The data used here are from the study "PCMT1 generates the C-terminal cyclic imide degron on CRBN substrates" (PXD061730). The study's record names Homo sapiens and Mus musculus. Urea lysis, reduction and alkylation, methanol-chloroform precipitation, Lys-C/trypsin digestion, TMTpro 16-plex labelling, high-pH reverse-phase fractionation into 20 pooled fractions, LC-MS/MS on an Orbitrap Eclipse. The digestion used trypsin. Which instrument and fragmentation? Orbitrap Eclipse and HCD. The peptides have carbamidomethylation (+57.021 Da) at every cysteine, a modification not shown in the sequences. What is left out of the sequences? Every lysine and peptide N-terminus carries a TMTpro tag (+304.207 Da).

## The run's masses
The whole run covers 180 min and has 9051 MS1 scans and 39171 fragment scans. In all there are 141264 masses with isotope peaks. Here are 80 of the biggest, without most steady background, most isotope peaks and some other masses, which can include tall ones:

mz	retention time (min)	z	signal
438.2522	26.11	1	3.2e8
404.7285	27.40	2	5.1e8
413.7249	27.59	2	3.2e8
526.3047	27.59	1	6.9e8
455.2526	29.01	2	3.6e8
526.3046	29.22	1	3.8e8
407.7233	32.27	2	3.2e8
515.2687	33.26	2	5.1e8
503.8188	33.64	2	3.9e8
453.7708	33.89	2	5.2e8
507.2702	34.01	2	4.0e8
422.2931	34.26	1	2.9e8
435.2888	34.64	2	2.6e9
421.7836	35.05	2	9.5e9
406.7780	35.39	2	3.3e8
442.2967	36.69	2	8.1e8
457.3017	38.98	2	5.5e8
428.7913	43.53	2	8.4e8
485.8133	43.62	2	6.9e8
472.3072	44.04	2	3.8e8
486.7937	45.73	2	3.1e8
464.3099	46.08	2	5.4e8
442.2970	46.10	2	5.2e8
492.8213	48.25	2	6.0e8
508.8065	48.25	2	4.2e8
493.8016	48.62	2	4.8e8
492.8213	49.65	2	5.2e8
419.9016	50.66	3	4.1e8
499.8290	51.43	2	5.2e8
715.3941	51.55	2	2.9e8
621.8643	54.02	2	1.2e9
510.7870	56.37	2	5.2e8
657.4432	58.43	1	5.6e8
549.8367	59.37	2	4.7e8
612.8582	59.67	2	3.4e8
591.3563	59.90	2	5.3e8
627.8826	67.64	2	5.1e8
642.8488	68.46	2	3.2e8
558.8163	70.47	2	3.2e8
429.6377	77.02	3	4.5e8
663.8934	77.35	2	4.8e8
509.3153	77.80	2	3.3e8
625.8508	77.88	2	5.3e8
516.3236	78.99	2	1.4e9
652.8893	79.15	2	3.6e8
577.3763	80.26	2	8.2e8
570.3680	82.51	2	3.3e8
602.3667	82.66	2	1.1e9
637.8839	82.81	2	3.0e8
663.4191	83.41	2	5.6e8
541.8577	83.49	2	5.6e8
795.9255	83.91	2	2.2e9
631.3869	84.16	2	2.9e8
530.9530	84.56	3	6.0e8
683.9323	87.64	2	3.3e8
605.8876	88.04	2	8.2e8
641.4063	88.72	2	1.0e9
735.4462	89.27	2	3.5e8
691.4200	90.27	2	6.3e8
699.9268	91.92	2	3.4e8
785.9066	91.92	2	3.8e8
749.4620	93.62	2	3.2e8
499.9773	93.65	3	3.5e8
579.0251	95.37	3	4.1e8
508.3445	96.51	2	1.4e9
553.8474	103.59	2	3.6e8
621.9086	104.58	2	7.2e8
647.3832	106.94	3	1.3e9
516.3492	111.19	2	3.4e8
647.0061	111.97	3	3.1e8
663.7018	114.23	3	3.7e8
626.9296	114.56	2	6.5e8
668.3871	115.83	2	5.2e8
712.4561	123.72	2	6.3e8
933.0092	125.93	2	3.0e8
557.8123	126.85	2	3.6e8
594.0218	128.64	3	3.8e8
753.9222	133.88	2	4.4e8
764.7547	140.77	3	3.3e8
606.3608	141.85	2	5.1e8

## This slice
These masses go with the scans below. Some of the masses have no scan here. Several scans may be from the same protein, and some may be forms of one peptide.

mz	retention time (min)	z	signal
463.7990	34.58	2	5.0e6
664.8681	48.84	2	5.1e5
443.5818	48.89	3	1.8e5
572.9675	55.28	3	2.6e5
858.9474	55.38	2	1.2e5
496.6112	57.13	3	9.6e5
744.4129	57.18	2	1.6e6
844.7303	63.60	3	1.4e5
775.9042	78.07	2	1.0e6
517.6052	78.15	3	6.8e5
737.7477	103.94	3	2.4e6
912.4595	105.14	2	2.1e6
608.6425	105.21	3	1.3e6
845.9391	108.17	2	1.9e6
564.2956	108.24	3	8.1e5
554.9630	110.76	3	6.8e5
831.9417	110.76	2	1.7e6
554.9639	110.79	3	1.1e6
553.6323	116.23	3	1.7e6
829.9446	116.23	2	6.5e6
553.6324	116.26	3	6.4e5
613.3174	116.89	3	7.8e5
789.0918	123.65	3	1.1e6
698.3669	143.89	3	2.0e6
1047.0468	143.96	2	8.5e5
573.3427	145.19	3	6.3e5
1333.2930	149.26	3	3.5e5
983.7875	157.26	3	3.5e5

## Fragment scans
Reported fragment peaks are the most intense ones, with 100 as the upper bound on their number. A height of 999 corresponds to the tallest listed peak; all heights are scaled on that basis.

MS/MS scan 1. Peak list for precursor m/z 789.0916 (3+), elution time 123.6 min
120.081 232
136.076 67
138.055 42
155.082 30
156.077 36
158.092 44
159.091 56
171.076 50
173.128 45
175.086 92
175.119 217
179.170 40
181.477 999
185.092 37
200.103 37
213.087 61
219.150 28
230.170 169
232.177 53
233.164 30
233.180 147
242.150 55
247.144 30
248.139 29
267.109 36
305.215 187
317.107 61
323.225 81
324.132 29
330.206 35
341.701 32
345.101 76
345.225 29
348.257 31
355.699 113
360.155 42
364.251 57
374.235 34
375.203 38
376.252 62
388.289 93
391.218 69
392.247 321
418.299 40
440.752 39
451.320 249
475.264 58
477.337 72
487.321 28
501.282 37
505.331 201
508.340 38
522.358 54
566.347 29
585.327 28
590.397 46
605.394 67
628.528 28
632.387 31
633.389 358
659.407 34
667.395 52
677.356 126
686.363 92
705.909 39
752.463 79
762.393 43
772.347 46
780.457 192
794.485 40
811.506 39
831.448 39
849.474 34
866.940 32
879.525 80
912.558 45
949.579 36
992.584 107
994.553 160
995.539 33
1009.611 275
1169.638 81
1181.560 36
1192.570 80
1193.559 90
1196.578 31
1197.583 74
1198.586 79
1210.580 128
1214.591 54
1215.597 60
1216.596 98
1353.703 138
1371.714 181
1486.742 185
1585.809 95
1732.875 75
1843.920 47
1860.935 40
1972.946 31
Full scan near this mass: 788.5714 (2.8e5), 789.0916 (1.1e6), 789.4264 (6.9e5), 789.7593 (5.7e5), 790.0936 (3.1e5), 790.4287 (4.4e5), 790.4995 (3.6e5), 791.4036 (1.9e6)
Sequence: unassigned

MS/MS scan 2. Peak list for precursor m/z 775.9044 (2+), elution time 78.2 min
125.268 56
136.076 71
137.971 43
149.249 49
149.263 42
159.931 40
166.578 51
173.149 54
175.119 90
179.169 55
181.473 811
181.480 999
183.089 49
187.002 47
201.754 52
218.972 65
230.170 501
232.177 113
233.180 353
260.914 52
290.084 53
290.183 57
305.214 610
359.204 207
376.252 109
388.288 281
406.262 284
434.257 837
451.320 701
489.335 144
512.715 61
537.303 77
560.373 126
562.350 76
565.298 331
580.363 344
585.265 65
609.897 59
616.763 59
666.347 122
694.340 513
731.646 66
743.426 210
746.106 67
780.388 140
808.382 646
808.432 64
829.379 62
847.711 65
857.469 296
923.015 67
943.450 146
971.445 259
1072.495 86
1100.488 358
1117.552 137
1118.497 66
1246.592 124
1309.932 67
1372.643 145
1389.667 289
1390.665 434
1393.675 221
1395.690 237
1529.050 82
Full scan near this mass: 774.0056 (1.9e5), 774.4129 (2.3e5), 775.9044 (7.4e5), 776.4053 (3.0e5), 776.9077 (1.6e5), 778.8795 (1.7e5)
Sequence: EMENYEK
Estimated confidence: secure
From: THO complex subunit 7 homolog (Thoc7, Q7TMY4)
What each peak is: 136.076 immonium Y | 305.214 whole tag | 406.262 a1 | 434.257 b1 | 451.320 y1 | 537.303 a2 | 562.350 y2-H2O | 565.298 b2 | 580.363 y2 | 666.347 a3 | 694.340 b3 | 743.426 y3 | 780.388 a4 | 808.382 b4 | 857.469 y4 | 943.450 a5 | 971.445 b5 | 1072.495 a6 | 1100.488 b6 | 1117.552 y6

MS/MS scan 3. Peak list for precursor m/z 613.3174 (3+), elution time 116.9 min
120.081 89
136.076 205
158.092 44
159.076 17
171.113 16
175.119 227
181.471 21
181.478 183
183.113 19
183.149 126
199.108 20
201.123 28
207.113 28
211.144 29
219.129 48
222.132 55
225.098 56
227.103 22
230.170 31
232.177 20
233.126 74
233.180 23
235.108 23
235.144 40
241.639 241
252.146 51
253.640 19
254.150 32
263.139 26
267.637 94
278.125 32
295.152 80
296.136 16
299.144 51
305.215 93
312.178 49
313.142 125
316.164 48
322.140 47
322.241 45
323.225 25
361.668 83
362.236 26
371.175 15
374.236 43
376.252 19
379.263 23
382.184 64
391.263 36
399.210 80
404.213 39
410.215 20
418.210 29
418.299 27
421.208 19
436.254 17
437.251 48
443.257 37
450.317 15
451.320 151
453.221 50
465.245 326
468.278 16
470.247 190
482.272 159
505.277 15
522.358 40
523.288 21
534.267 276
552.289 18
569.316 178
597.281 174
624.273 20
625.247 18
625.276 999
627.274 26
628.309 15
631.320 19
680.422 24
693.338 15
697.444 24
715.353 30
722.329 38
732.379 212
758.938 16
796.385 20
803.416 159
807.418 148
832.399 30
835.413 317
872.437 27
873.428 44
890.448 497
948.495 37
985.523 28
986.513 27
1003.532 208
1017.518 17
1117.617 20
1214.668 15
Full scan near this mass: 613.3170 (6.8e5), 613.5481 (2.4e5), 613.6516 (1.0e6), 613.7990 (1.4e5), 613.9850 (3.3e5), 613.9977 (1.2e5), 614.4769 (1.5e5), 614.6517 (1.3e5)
Sequence: CCPLLSAYVASHR
Estimated confidence: secure
From: Golgi resident protein GCP60 (Acbd3, Q8BMP6)
What each peak is: 136.076 immonium Y | 158.092 y1-NH3 | 159.076 internal SA | 171.113 internal VA | 175.119 y1 | 183.113 internal LS-H2O | 183.149 internal PL-CO | 201.123 internal LS | 207.113 internal AY-CO | 211.144 internal PL | 225.098 internal SH | 235.108 internal AY | 235.144 internal YV-CO | 263.139 internal YV | 278.125 internal ASH-H2O | 295.152 y2-NH3 | 296.136 internal ASH | 305.215 whole tag | 312.178 y2 | 322.140 internal SAY | 371.175 internal CPL | 382.184 y3-NH3 | 399.210 y3 | 421.208 internal SAYV | 437.251 a1 | 453.221 y4-NH3 | 465.245 b1 | 470.247 y4 | 552.289 y5-NH3 | 569.316 y5 | 597.281 a2 | 625.276 b2 | 715.353 y6-NH3 | 722.329 b3 | 732.379 y6 | 803.416 y7 | 807.418 a4 | 835.413 b4 | 872.437 y8-H2O | 873.428 y8-NH3 | 890.448 y8 | 948.495 b5 | 985.523 y9-H2O | 986.513 y9-NH3 | 1003.532 y9 | 1017.518 b6-H2O

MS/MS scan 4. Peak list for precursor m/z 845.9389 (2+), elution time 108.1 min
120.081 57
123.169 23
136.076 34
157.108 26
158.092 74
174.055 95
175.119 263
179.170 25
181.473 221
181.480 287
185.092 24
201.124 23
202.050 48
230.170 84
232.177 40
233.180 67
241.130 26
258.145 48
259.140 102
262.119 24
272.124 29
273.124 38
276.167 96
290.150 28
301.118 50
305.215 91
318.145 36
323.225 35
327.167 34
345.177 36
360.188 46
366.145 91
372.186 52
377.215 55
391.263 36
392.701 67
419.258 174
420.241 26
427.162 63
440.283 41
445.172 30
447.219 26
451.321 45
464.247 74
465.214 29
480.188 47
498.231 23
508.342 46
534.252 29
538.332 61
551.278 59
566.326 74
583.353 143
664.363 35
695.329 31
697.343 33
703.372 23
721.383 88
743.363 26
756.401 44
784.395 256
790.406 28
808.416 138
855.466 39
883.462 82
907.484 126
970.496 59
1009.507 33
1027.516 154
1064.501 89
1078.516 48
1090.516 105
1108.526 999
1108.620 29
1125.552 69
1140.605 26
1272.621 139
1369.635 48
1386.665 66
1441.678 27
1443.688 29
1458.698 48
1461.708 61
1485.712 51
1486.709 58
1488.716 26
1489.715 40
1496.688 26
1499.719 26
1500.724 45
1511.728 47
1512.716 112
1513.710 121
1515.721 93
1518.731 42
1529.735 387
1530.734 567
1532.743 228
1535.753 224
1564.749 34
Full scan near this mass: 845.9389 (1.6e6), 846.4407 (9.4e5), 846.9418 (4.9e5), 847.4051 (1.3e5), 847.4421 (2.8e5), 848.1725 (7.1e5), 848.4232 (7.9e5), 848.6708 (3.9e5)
Sequence: NFW(+31.99)VSGLSSTTR
Estimated confidence: probable
From: Scaffold attachment factor B1 (Safb, D3YXK2)
What each peak is: 120.081 immonium F | 157.108 y1-H2O | 158.092 y1-NH3 | 175.119 y1 | 201.124 internal LS | 258.145 internal SGL | 259.140 y2-NH3 | 276.167 y2 | 290.150 internal W(+31.99)V-CO | 305.215 whole tag | 318.145 internal W(+31.99)V | 345.177 internal SGLS | 360.188 y3-NH3 | 366.145 internal FW(+31.99) | 377.215 y3 | 391.263 a1 | 419.258 b1 | 447.219 y4-NH3 | 464.247 y4 | 465.214 internal FW(+31.99)V | 534.252 y5-NH3 | 538.332 a2 | 551.278 y5 | 566.326 b2 | 664.363 y6 | 703.372 y7-H2O | 721.383 y7 | 756.401 a3 | 784.395 b3 | 790.406 y8-H2O | 808.416 y8 | 855.466 a4 | 883.462 b4 | 907.484 y9 | 970.496 b5 | 1009.507 b6-H2O | 1027.516 b6 | 1108.526 y10-NH3 | 1125.552 y10 | 1140.605 b7 | 1272.621 y11

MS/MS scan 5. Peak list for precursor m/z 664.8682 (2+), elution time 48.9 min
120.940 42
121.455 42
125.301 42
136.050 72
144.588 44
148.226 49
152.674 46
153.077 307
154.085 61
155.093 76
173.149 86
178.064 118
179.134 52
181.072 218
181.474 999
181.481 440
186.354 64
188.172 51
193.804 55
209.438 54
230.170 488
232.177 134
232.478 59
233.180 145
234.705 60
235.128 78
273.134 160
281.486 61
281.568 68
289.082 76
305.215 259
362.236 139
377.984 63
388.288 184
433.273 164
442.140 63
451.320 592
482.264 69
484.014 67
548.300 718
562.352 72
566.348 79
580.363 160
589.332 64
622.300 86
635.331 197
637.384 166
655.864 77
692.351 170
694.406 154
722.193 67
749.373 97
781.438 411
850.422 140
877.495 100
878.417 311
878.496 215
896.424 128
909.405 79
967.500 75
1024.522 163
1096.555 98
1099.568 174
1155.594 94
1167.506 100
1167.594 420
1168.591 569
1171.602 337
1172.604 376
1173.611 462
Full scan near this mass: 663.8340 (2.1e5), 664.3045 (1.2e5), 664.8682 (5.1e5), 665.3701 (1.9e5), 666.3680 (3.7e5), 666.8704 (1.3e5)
Sequence: GADSGGEK
Estimated confidence: secure
From: Protein PBDC1 (Pbdc1, Q9D0B6)
What each peak is: 305.215 whole tag | 362.236 b1 | 433.273 b2 | 451.320 y1 | 548.300 b3 | 562.352 y2-H2O | 580.363 y2 | 635.331 b4 | 637.384 y3 | 655.864 prec-H2O++ | 692.351 b5 | 694.406 y4 | 749.373 b6 | 781.438 y5 | 850.422 a7 | 878.417 b7 | 967.500 y7

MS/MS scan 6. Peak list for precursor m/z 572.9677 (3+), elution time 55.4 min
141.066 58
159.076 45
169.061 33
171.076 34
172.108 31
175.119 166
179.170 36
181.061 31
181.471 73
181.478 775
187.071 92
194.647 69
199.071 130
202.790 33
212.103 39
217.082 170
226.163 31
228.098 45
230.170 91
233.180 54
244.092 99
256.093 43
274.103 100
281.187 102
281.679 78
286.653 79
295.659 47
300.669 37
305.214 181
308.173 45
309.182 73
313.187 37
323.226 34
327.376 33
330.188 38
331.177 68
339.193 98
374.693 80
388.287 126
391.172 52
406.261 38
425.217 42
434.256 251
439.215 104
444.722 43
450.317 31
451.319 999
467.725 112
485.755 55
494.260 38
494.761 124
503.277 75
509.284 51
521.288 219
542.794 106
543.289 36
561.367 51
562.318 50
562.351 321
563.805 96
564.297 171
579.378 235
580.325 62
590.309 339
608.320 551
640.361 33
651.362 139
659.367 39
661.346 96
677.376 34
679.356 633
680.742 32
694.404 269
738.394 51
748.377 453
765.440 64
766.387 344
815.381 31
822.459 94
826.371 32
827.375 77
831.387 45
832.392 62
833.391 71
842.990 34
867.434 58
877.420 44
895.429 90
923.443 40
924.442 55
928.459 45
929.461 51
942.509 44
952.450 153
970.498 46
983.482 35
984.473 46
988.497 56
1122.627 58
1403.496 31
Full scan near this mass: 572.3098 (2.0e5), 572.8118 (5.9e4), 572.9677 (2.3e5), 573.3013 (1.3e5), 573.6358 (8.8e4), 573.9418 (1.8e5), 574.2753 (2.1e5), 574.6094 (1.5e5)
Sequence: ESSASEGADQK
Estimated confidence: secure
From: Scaffold attachment factor B1 (Safb, D3YXK2) (or a close relative)
What each peak is: 141.066 internal SA-H2O | 159.076 internal SA | 169.061 internal EG-H2O | 187.071 internal EG | 199.071 internal SE-H2O | 217.082 internal SE | 226.163 y1++ | 244.092 internal DQ | 256.093 internal SEG-H2O | 274.103 internal SEG | 281.679 y2-NH3++ | 305.214 whole tag | 339.193 y3-NH3++ | 406.261 a1 | 434.256 b1 | 451.319 y1 | 503.277 b2-H2O | 521.288 b2 | 561.367 y2-H2O | 562.351 y2-NH3 | 579.378 y2 | 580.325 a3 | 590.309 b3-H2O | 608.320 b3 | 651.362 a4 | 661.346 b4-H2O | 677.376 y3-NH3 | 679.356 b4 | 694.404 y3 | 738.394 a5 | 748.377 b5-H2O | 765.440 y4 | 766.387 b5 | 822.459 y5 | 867.434 a6 | 877.420 b6-H2O | 895.429 b6 | 952.450 b7

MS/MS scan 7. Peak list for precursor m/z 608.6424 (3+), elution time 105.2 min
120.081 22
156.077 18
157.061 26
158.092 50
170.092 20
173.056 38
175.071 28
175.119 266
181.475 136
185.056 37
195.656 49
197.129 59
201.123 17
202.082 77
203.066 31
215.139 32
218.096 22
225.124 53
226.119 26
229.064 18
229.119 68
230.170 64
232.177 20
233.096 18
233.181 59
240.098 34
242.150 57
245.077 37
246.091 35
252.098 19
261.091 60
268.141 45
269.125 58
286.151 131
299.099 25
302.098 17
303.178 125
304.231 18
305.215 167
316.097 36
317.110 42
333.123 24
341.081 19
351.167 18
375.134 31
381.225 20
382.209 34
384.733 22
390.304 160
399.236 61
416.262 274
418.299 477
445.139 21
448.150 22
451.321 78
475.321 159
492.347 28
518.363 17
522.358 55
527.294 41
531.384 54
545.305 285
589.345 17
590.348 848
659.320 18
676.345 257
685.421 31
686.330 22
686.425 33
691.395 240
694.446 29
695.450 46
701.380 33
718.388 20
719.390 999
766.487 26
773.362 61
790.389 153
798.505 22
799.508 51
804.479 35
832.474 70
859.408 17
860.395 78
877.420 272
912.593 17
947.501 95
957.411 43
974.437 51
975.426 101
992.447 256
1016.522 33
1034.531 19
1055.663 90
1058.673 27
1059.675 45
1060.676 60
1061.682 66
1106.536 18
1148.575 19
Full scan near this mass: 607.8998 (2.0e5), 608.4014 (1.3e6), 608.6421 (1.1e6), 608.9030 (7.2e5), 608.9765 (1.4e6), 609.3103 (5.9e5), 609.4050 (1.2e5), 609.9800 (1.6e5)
Sequence: IGDELDSNMELQR
Estimated confidence: secure
From: Apoptosis regulator BAX (Bax, Q07813)
What each peak is: 158.092 y1-NH3 | 173.056 internal GD | 175.071 internal DS-CO | 175.119 y1 | 185.056 internal DS-H2O | 201.123 internal LD-CO | 202.082 internal SN | 203.066 internal DS | 218.096 internal NM-CO | 229.119 internal LD | 233.096 internal ME-CO | 242.150 internal LQ | 245.077 internal DE | 246.091 internal NM | 261.091 internal ME | 286.151 y2-NH3 | 299.099 internal DSN-H2O | 302.098 internal GDE | 303.178 y2 | 305.215 whole tag | 317.110 internal DSN | 333.123 internal SNM | 375.134 internal NME | 390.304 a1 | 399.236 y3-NH3 | 416.262 y3 | 418.299 b1 | 448.150 internal DSNM | 475.321 b2 | 527.294 y4-H2O | 545.305 y4 | 590.348 b3 | 659.320 y5-NH3 | 676.345 y5 | 691.395 a4 | 701.380 b4-H2O | 719.390 b4 | 773.362 y6-NH3 | 790.389 y6 | 804.479 a5 | 832.474 b5 | 859.408 y7-H2O | 860.395 y7-NH3 | 877.420 y7 | 947.501 b6 | 974.437 y8-H2O | 975.426 y8-NH3 | 992.447 y8 | 1016.522 b7-H2O | 1034.531 b7 | 1148.575 b8

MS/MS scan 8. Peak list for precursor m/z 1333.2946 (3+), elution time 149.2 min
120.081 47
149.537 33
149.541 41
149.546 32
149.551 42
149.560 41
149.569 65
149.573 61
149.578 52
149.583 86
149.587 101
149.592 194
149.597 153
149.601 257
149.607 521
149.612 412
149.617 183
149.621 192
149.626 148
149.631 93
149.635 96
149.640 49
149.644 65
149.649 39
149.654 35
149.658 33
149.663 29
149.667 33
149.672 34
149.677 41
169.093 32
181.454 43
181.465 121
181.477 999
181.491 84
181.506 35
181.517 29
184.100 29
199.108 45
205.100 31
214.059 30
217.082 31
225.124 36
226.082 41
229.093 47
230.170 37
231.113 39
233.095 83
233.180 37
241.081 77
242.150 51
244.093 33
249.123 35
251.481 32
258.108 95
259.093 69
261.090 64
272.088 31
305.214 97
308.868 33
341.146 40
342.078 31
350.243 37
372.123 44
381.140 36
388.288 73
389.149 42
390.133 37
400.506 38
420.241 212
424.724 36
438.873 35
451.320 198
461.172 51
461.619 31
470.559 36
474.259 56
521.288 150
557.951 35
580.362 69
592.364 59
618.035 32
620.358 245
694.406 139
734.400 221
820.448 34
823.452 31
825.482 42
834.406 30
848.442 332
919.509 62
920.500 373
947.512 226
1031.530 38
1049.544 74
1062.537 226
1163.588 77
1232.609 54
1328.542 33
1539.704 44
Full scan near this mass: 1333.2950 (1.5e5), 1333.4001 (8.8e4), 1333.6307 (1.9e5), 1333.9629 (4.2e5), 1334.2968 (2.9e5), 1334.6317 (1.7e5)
Sequence: DTVNNVDTSSSDFTMLQEMEEASLEPENEK
Estimated confidence: secure
From: Scaffold attachment factor B1 (Safb, D3YXK2)
What each peak is: 120.081 immonium F | 305.214 whole tag | 341.146 internal PEN | 372.123 internal EME-H2O | 389.149 internal QEM | 390.133 internal EME | 420.241 b1 | 451.320 y1 | 461.172 internal MEEA | 521.288 b2 | 580.362 y2 | 592.364 a3 | 620.358 b3 | 694.406 y3 | 734.400 b4 | 820.448 a5 | 823.452 y4 | 848.442 b5 | 920.500 y5 | 947.512 b6 | 1031.530 y6-H2O | 1049.544 y6 | 1062.537 b7 | 1163.588 b8 | 1232.609 b9-H2O | 1539.704 b12

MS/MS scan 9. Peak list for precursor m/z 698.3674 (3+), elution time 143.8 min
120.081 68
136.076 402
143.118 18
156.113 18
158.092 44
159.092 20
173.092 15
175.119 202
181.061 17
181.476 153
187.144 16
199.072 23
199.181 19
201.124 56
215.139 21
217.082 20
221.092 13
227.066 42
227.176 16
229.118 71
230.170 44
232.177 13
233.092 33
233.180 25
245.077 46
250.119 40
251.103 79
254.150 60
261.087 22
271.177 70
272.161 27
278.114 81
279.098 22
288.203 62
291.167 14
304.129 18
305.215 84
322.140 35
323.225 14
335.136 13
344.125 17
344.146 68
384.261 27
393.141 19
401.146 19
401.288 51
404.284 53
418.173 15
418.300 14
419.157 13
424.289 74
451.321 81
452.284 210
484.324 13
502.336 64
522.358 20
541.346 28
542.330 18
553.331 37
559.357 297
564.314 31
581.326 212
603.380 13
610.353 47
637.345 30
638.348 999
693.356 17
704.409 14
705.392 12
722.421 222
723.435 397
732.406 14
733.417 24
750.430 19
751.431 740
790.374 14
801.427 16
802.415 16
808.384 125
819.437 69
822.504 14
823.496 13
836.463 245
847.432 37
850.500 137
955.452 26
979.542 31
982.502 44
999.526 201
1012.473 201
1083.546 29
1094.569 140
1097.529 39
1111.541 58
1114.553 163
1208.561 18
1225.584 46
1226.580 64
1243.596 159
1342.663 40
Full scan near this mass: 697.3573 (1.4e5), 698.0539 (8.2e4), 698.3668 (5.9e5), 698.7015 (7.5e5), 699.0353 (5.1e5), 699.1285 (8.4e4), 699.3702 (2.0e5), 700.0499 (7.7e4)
Sequence: FEGIVEDYNYGTLLR
Estimated confidence: secure
From: Protein PBDC1 (Pbdc1, Q9D0B6)
What each peak is: 120.081 immonium F | 136.076 immonium Y | 158.092 y1-NH3 | 175.119 y1 | 187.144 internal TL-CO | 199.181 internal LL-CO | 201.124 internal VE-CO | 215.139 internal TL | 217.082 internal ED-CO | 221.092 internal YG | 227.066 internal ED-H2O | 227.176 internal LL | 229.118 internal VE | 245.077 internal ED | 250.119 internal YN-CO | 251.103 internal DY-CO | 254.150 internal GTL-H2O | 271.177 y2-NH3 | 272.161 internal GTL | 278.114 internal YN | 279.098 internal DY | 288.203 y2 | 304.129 internal YGT-H2O | 305.215 whole tag | 322.140 internal YGT | 335.136 internal NYG | 344.146 internal VED | 384.261 y3-NH3 | 393.141 internal DYN | 401.288 y3 | 424.289 a1 | 452.284 b1 | 484.324 y4-H2O | 502.336 y4 | 541.346 y5-H2O | 542.330 y5-NH3 | 553.331 a2 | 559.357 y5 | 581.326 b2 | 610.353 a3 | 638.348 b3 | 704.409 y6-H2O | 705.392 y6-NH3 | 722.421 y6 | 723.435 a4 | 733.417 b4-H2O | 751.431 b4 | 819.437 y7-NH3 | 822.504 a5 | 836.463 y7 | 850.500 b5 | 979.542 b6 | 982.502 y8-NH3 | 999.526 y8 | 1094.569 b7 | 1097.529 y9-NH3 | 1114.553 y9 | 1225.584 y10-H2O | 1226.580 y10-NH3 | 1243.596 y10 | 1342.663 y11

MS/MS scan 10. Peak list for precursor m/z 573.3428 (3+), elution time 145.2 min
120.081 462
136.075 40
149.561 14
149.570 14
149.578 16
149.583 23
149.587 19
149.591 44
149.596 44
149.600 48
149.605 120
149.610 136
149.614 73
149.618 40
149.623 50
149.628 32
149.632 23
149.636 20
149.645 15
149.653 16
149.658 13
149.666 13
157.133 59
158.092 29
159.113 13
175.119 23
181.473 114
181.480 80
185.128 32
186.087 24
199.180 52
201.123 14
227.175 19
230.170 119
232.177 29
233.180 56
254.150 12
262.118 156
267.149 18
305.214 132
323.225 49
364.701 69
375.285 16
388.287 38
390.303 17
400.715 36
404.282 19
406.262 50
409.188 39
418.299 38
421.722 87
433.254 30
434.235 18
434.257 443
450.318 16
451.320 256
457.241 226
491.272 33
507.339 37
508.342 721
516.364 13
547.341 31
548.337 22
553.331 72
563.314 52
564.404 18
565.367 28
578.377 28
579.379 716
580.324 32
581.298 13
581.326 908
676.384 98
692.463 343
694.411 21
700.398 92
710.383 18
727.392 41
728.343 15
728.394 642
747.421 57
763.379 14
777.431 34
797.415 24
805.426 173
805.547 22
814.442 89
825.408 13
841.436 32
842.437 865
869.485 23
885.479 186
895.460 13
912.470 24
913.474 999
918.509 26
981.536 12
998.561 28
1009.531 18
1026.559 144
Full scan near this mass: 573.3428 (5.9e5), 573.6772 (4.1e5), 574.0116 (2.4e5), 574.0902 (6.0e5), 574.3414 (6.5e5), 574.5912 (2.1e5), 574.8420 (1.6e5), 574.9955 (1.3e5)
Sequence: EFFNAIIAGK
Estimated confidence: secure
From: Prospero homeobox protein 1 (Prox1, P48437)
What each peak is: 120.081 immonium F | 157.133 internal AI-CO | 158.092 internal NA-CO | 185.128 internal AI | 186.087 internal NA | 199.180 internal II-CO | 227.175 internal II | 262.118 internal FN | 305.214 whole tag | 406.262 a1 | 409.188 internal FFN | 434.257 b1 | 451.320 y1 | 508.342 y2 | 553.331 a2 | 563.314 b2-H2O | 579.379 y3 | 581.326 b2 | 692.463 y4 | 700.398 a3 | 710.383 b3-H2O | 728.394 b3 | 805.547 y5 | 814.442 a4 | 825.408 b4-NH3 | 842.437 b4 | 885.479 a5 | 895.460 b5-H2O | 913.474 b5 | 998.561 a6 | 1009.531 b6-NH3 | 1026.559 b6

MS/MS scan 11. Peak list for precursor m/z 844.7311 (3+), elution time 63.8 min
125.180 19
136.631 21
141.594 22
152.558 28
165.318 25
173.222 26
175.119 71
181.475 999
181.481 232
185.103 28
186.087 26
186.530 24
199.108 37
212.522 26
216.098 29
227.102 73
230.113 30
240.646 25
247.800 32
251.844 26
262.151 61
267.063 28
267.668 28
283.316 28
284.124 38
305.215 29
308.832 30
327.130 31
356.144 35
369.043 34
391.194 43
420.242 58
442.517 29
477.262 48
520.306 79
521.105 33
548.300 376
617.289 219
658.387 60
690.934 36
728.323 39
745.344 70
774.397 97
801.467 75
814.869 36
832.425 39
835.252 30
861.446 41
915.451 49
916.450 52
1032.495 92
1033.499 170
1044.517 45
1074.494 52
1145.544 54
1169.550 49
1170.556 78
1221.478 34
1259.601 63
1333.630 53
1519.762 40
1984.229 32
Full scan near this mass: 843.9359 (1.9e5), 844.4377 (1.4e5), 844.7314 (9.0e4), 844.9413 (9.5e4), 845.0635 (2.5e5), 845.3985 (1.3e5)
Sequence: DGAPEGQDAENTQAVQPEESR
Estimated confidence: secure
From: ATP-binding cassette sub-family C member 4 (Abcc4, E9Q236)
What each peak is: 175.119 y1 | 262.151 y2 | 284.124 internal PEG | 305.215 whole tag | 356.144 internal PEE | 391.194 y3 | 420.242 b1 | 477.262 b2 | 520.306 a3 | 548.300 b3 | 617.289 y5 | 728.323 y6-NH3 | 745.344 y6 | 774.397 b5 | 915.451 y8 | 916.450 y8 13C | 1074.494 b8 | 1145.544 b9

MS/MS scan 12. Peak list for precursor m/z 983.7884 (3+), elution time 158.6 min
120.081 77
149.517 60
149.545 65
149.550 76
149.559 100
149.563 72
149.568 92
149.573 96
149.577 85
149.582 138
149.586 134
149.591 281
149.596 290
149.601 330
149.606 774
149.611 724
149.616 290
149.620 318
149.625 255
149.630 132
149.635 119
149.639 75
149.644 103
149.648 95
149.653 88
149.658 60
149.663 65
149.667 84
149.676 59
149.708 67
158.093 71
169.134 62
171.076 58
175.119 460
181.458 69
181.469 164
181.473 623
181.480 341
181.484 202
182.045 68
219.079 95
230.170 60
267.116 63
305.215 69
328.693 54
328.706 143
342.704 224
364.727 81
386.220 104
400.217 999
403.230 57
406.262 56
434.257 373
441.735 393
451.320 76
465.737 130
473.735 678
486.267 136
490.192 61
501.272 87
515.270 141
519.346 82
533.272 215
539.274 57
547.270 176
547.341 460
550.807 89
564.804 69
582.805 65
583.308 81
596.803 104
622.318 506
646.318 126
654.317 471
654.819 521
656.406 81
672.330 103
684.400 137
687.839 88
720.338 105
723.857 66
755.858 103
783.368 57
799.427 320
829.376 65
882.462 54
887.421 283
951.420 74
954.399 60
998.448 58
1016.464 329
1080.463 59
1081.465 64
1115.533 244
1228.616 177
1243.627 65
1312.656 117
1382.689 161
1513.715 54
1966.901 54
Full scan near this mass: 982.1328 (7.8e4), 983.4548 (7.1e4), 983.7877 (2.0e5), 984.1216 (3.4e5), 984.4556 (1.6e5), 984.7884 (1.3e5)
Sequence: ELHDMFMDMAMLVESQGEM(+15.99)IDR as its M+1 isotope
Estimated confidence: favoured
From: Syntaxin-1A (Stx1a, O35526), if the peptide is right
What each peak is: 120.081 immonium F | 158.093 y1-NH3 | 175.119 y1 | 305.215 whole tag | 342.704 b3++ | 400.217 b4++ | 403.230 y3 | 406.262 a1 | 434.257 b1 | 465.737 b5++ | 486.267 y4-CH4SO | 519.346 a2 | 539.274 b6++ | 547.341 b2 | 656.406 a3 | 672.330 y6-CH4SO | 684.400 b3 | 799.427 b4 | 887.421 y8-CH4SO | 951.420 y8 | 1016.464 y9-CH4SO | 1080.463 y9 | 1081.465 y9 13C | 1115.533 y10-CH4SO | 1228.616 y11-CH4SO

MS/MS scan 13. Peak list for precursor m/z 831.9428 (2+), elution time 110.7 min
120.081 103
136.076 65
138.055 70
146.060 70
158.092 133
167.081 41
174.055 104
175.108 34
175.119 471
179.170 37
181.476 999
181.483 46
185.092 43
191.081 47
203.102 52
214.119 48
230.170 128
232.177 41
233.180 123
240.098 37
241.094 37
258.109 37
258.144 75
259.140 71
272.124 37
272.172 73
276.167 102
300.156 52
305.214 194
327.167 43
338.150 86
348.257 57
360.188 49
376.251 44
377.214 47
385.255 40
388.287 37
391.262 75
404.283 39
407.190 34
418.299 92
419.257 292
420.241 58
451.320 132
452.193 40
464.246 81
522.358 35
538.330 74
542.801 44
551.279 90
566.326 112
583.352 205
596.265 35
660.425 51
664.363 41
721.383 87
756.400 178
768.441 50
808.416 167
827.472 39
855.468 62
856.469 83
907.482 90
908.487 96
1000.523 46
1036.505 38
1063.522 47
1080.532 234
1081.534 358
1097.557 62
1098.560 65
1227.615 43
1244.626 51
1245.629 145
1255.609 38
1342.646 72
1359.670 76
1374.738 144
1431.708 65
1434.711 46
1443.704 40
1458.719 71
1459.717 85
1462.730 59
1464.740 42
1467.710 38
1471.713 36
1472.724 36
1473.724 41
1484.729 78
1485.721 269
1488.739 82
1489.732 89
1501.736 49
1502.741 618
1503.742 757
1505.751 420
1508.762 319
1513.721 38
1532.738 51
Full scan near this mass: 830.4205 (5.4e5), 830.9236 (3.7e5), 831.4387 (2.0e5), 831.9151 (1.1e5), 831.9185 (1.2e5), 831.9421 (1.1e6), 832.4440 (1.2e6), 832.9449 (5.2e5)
Against scan 4, the neutral mass is about 27.99 Da lighter. Recurring here: that scan's y2, y3, y4, y5, y6, y7, y8 and y9. Shifted by that mass: that scan's b3 to 756.400, b4 to 855.468, y10 to 1097.557, y11 to 1244.626.
Sequence: NFW(+3.99)VSGLSSTTR
Estimated confidence: probable
From: Scaffold attachment factor B1 (Safb, D3YXK2)
What each peak is: 120.081 immonium F | 158.092 y1-NH3 | 175.119 y1 | 258.144 internal SGL | 259.140 y2-NH3 | 276.167 y2 | 305.214 whole tag | 360.188 y3-NH3 | 377.214 y3 | 391.262 a1 | 419.257 b1 | 464.246 y4 | 538.330 a2 | 551.279 y5 | 566.326 b2 | 664.363 y6 | 721.383 y7 | 756.400 b3 | 808.416 y8 | 827.472 a4 | 855.468 b4 | 907.482 y9 | 908.487 y9 13C | 1080.532 y10-NH3 | 1097.557 y10 | 1098.560 y10 13C | 1244.626 y11

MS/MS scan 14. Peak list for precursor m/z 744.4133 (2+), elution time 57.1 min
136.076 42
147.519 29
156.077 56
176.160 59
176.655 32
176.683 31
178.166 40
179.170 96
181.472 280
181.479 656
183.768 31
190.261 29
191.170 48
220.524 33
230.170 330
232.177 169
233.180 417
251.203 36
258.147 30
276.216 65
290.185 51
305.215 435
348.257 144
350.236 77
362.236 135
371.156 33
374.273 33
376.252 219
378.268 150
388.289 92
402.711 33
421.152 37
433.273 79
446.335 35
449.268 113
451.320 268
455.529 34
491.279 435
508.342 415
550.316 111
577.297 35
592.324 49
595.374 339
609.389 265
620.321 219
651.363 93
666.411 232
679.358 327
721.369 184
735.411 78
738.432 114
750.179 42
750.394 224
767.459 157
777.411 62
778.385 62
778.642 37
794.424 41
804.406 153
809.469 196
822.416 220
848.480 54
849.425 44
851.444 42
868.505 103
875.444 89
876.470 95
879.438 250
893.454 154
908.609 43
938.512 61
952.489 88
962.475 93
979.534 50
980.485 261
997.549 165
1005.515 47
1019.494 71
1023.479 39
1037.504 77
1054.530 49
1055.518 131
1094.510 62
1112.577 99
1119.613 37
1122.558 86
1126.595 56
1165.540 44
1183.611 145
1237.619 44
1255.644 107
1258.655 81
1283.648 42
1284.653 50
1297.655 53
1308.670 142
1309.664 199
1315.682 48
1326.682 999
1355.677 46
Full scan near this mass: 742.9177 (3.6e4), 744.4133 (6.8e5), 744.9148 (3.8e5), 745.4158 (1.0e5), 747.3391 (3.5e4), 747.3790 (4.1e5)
Sequence: ADETTASGK
Estimated confidence: secure
From: Homeobox protein cut-like 1 (Cux1, P53564)
What each peak is: 305.215 whole tag | 348.257 a1 | 376.252 b1 | 451.320 y1 | 491.279 b2 | 508.342 y2 | 592.324 a3 | 595.374 y3 | 620.321 b3 | 666.411 y4 | 721.369 b4 | 735.411 prec-H2O++ | 767.459 y5 | 794.424 a5 | 804.406 b5-H2O | 822.416 b5 | 868.505 y6 | 875.444 b6-H2O | 893.454 b6 | 952.489 a7 | 962.475 b7-H2O | 979.534 y7-H2O | 980.485 b7 | 997.549 y7 | 1019.494 b8-H2O | 1037.504 b8 | 1112.577 y8

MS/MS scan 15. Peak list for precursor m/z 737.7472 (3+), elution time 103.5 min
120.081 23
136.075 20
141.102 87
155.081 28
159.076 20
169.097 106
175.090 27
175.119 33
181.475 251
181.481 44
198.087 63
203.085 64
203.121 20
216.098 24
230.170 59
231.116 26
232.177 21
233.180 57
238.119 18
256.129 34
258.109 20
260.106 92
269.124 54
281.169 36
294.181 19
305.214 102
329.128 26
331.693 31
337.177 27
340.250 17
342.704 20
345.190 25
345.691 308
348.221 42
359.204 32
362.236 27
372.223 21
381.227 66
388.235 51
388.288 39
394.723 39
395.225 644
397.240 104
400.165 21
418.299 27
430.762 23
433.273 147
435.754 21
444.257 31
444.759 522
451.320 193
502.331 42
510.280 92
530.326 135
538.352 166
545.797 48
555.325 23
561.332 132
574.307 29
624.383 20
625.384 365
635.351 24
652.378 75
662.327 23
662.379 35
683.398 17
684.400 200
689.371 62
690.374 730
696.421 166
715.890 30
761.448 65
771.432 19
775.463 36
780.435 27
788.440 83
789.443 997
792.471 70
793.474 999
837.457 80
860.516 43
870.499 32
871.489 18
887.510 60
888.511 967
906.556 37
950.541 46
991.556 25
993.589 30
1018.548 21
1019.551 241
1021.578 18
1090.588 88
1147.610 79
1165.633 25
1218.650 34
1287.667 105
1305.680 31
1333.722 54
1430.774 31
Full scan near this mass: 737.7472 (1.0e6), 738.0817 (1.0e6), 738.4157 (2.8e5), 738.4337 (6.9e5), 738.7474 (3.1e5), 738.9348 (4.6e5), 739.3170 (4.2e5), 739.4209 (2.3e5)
Sequence: QQEVVMAGASLPASSK
Estimated confidence: secure
From: Golgi resident protein GCP60 (Acbd3, Q8BMP6)
What each peak is: 141.102 internal PA-CO | 159.076 internal AS | 169.097 internal PA | 175.090 internal MA-CO | 198.087 internal GAS-H2O | 203.085 internal MA | 203.121 internal VM-CO | 216.098 internal GAS | 231.116 internal VM | 238.119 internal PAS-H2O | 256.129 internal PAS | 258.109 internal QE | 260.106 internal MAG | 305.214 whole tag | 388.235 y5-H2O++ | 397.240 y5++ | 433.273 b1 | 451.320 y1 | 538.352 y2 | 561.332 b2 | 625.384 y3 | 690.374 b3 | 696.421 y4 | 761.448 a4 | 771.432 b4-H2O | 775.463 y5-H2O | 789.443 b4 | 793.474 y5 | 860.516 a5 | 870.499 b5-H2O | 871.489 b5-NH3 | 888.511 b5 | 906.556 y6 | 991.556 a6 | 993.589 y7 | 1019.551 b6 | 1090.588 b7 | 1147.610 b8 | 1218.650 b9 | 1287.667 b10-H2O | 1305.680 b10

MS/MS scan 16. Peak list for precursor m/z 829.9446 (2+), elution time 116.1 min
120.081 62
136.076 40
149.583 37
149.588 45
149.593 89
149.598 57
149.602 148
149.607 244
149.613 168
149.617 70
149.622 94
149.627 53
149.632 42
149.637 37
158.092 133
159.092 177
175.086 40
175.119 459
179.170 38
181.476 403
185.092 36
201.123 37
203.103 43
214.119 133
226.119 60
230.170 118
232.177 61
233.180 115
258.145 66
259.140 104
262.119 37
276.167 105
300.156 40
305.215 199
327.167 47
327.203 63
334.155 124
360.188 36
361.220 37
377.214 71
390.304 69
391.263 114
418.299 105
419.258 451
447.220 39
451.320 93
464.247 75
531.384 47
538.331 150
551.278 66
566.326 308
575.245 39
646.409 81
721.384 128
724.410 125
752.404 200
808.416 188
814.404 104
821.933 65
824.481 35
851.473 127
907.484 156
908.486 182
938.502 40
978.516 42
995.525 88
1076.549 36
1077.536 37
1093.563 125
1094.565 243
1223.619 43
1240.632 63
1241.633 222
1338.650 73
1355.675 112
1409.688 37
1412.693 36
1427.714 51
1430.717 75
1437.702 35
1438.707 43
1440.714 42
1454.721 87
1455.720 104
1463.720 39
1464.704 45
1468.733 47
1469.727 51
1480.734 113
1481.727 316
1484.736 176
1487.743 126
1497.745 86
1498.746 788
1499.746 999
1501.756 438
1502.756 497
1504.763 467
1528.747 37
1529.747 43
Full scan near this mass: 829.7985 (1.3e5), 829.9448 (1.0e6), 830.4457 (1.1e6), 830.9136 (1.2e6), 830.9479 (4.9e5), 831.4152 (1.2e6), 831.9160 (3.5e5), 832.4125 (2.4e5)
Relative to scan 13, this peptide measures about 4.00 Da lighter. Recurring here: scan 13's y1, y2, y3, y4, y5, y7, y8 and y9. Shifted by that mass: that scan's b3 to 752.404, b4 to 851.473, y10 to 1093.563, y11 to 1240.632.
Sequence: NFWVSGLSSTTR
Estimated confidence: secure
From: Scaffold attachment factor B1 (Safb, D3YXK2)
What each peak is: 120.081 immonium F | 158.092 y1-NH3 | 159.092 immonium W | 175.119 y1 | 258.145 internal SGL | 259.140 y2-NH3 | 276.167 y2 | 305.215 whole tag | 360.188 y3-NH3 | 377.214 y3 | 391.263 a1 | 419.258 b1 | 447.220 y4-NH3 | 464.247 y4 | 538.331 a2 | 551.278 y5 | 566.326 b2 | 721.384 y7 | 724.410 a3 | 752.404 b3 | 808.416 y8 | 851.473 b4 | 907.484 y9 | 938.502 b5 | 995.525 b6 | 1093.563 y10 | 1240.632 y11

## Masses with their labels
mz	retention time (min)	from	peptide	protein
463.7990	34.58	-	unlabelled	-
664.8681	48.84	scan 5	GADSGGEK	Pbdc1
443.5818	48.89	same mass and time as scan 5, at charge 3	GADSGGEK	Pbdc1
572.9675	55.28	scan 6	ESSASEGADQK	Safb (or a close relative)
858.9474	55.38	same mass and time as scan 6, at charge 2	ESSASEGADQK	Safb (or a close relative)
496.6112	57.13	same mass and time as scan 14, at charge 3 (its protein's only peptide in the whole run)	ADETTASGK	Cux1 (rests on one peptide)
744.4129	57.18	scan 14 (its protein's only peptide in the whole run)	ADETTASGK	Cux1 (rests on one peptide)
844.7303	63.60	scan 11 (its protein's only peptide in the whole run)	DGAPEGQDAENTQAVQPEESR	Abcc4 (rests on one peptide)
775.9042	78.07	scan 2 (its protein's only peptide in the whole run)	EMENYEK	Thoc7 (rests on one peptide)
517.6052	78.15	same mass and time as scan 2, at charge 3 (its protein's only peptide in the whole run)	EMENYEK	Thoc7 (rests on one peptide)
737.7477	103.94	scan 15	QQEVVMAGASLPASSK	Acbd3
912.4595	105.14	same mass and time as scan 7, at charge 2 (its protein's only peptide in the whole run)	IGDELDSNMELQR	Bax (rests on one peptide)
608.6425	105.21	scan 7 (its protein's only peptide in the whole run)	IGDELDSNMELQR	Bax (rests on one peptide)
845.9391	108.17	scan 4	NFW(+31.99)VSGLSSTTR	Safb
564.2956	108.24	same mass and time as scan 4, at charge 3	NFW(+31.99)VSGLSSTTR	Safb
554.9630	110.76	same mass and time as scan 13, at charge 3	NFW(+3.99)VSGLSSTTR	Safb
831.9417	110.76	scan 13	NFW(+3.99)VSGLSSTTR	Safb
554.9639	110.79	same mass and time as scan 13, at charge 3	NFW(+3.99)VSGLSSTTR	Safb
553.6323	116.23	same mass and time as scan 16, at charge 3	NFWVSGLSSTTR	Safb
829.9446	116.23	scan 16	NFWVSGLSSTTR	Safb
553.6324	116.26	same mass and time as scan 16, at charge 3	NFWVSGLSSTTR	Safb
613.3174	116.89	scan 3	CCPLLSAYVASHR	Acbd3
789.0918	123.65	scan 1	unlabelled	-
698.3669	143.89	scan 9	FEGIVEDYNYGTLLR	Pbdc1
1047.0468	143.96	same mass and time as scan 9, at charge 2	FEGIVEDYNYGTLLR	Pbdc1
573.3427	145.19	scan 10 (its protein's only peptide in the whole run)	EFFNAIIAGK	Prox1 (rests on one peptide)
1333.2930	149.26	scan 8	DTVNNVDTSSSDFTMLQEMEEASLEPENEK	Safb
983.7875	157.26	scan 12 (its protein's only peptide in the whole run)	ELHDMFMDMAMLVESQGEM(+15.99)IDR as its M+1 isotope (uncertain)	Stx1a, if the peptide is right (rests on one peptide)

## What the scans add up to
- Scans 3 and 15: 2 peptides of Golgi resident protein GCP60 (Acbd3, Q8BMP6). These scans cover residues 165-177 and 304-319 of its 525 residues.
- Scans 4, 6, 8, 13 and 16: 3 peptides of Scaffold attachment factor B1 (Safb, D3YXK2). These scans cover residues 187-216, 393-403 and 429-440 of its 937 residues. 1 of the peptides could also come from a close relative.
- Scans 5 and 9: 2 peptides of Protein PBDC1 (Pbdc1, Q9D0B6). These scans cover residues 108-122 and 181-188 of its 198 residues.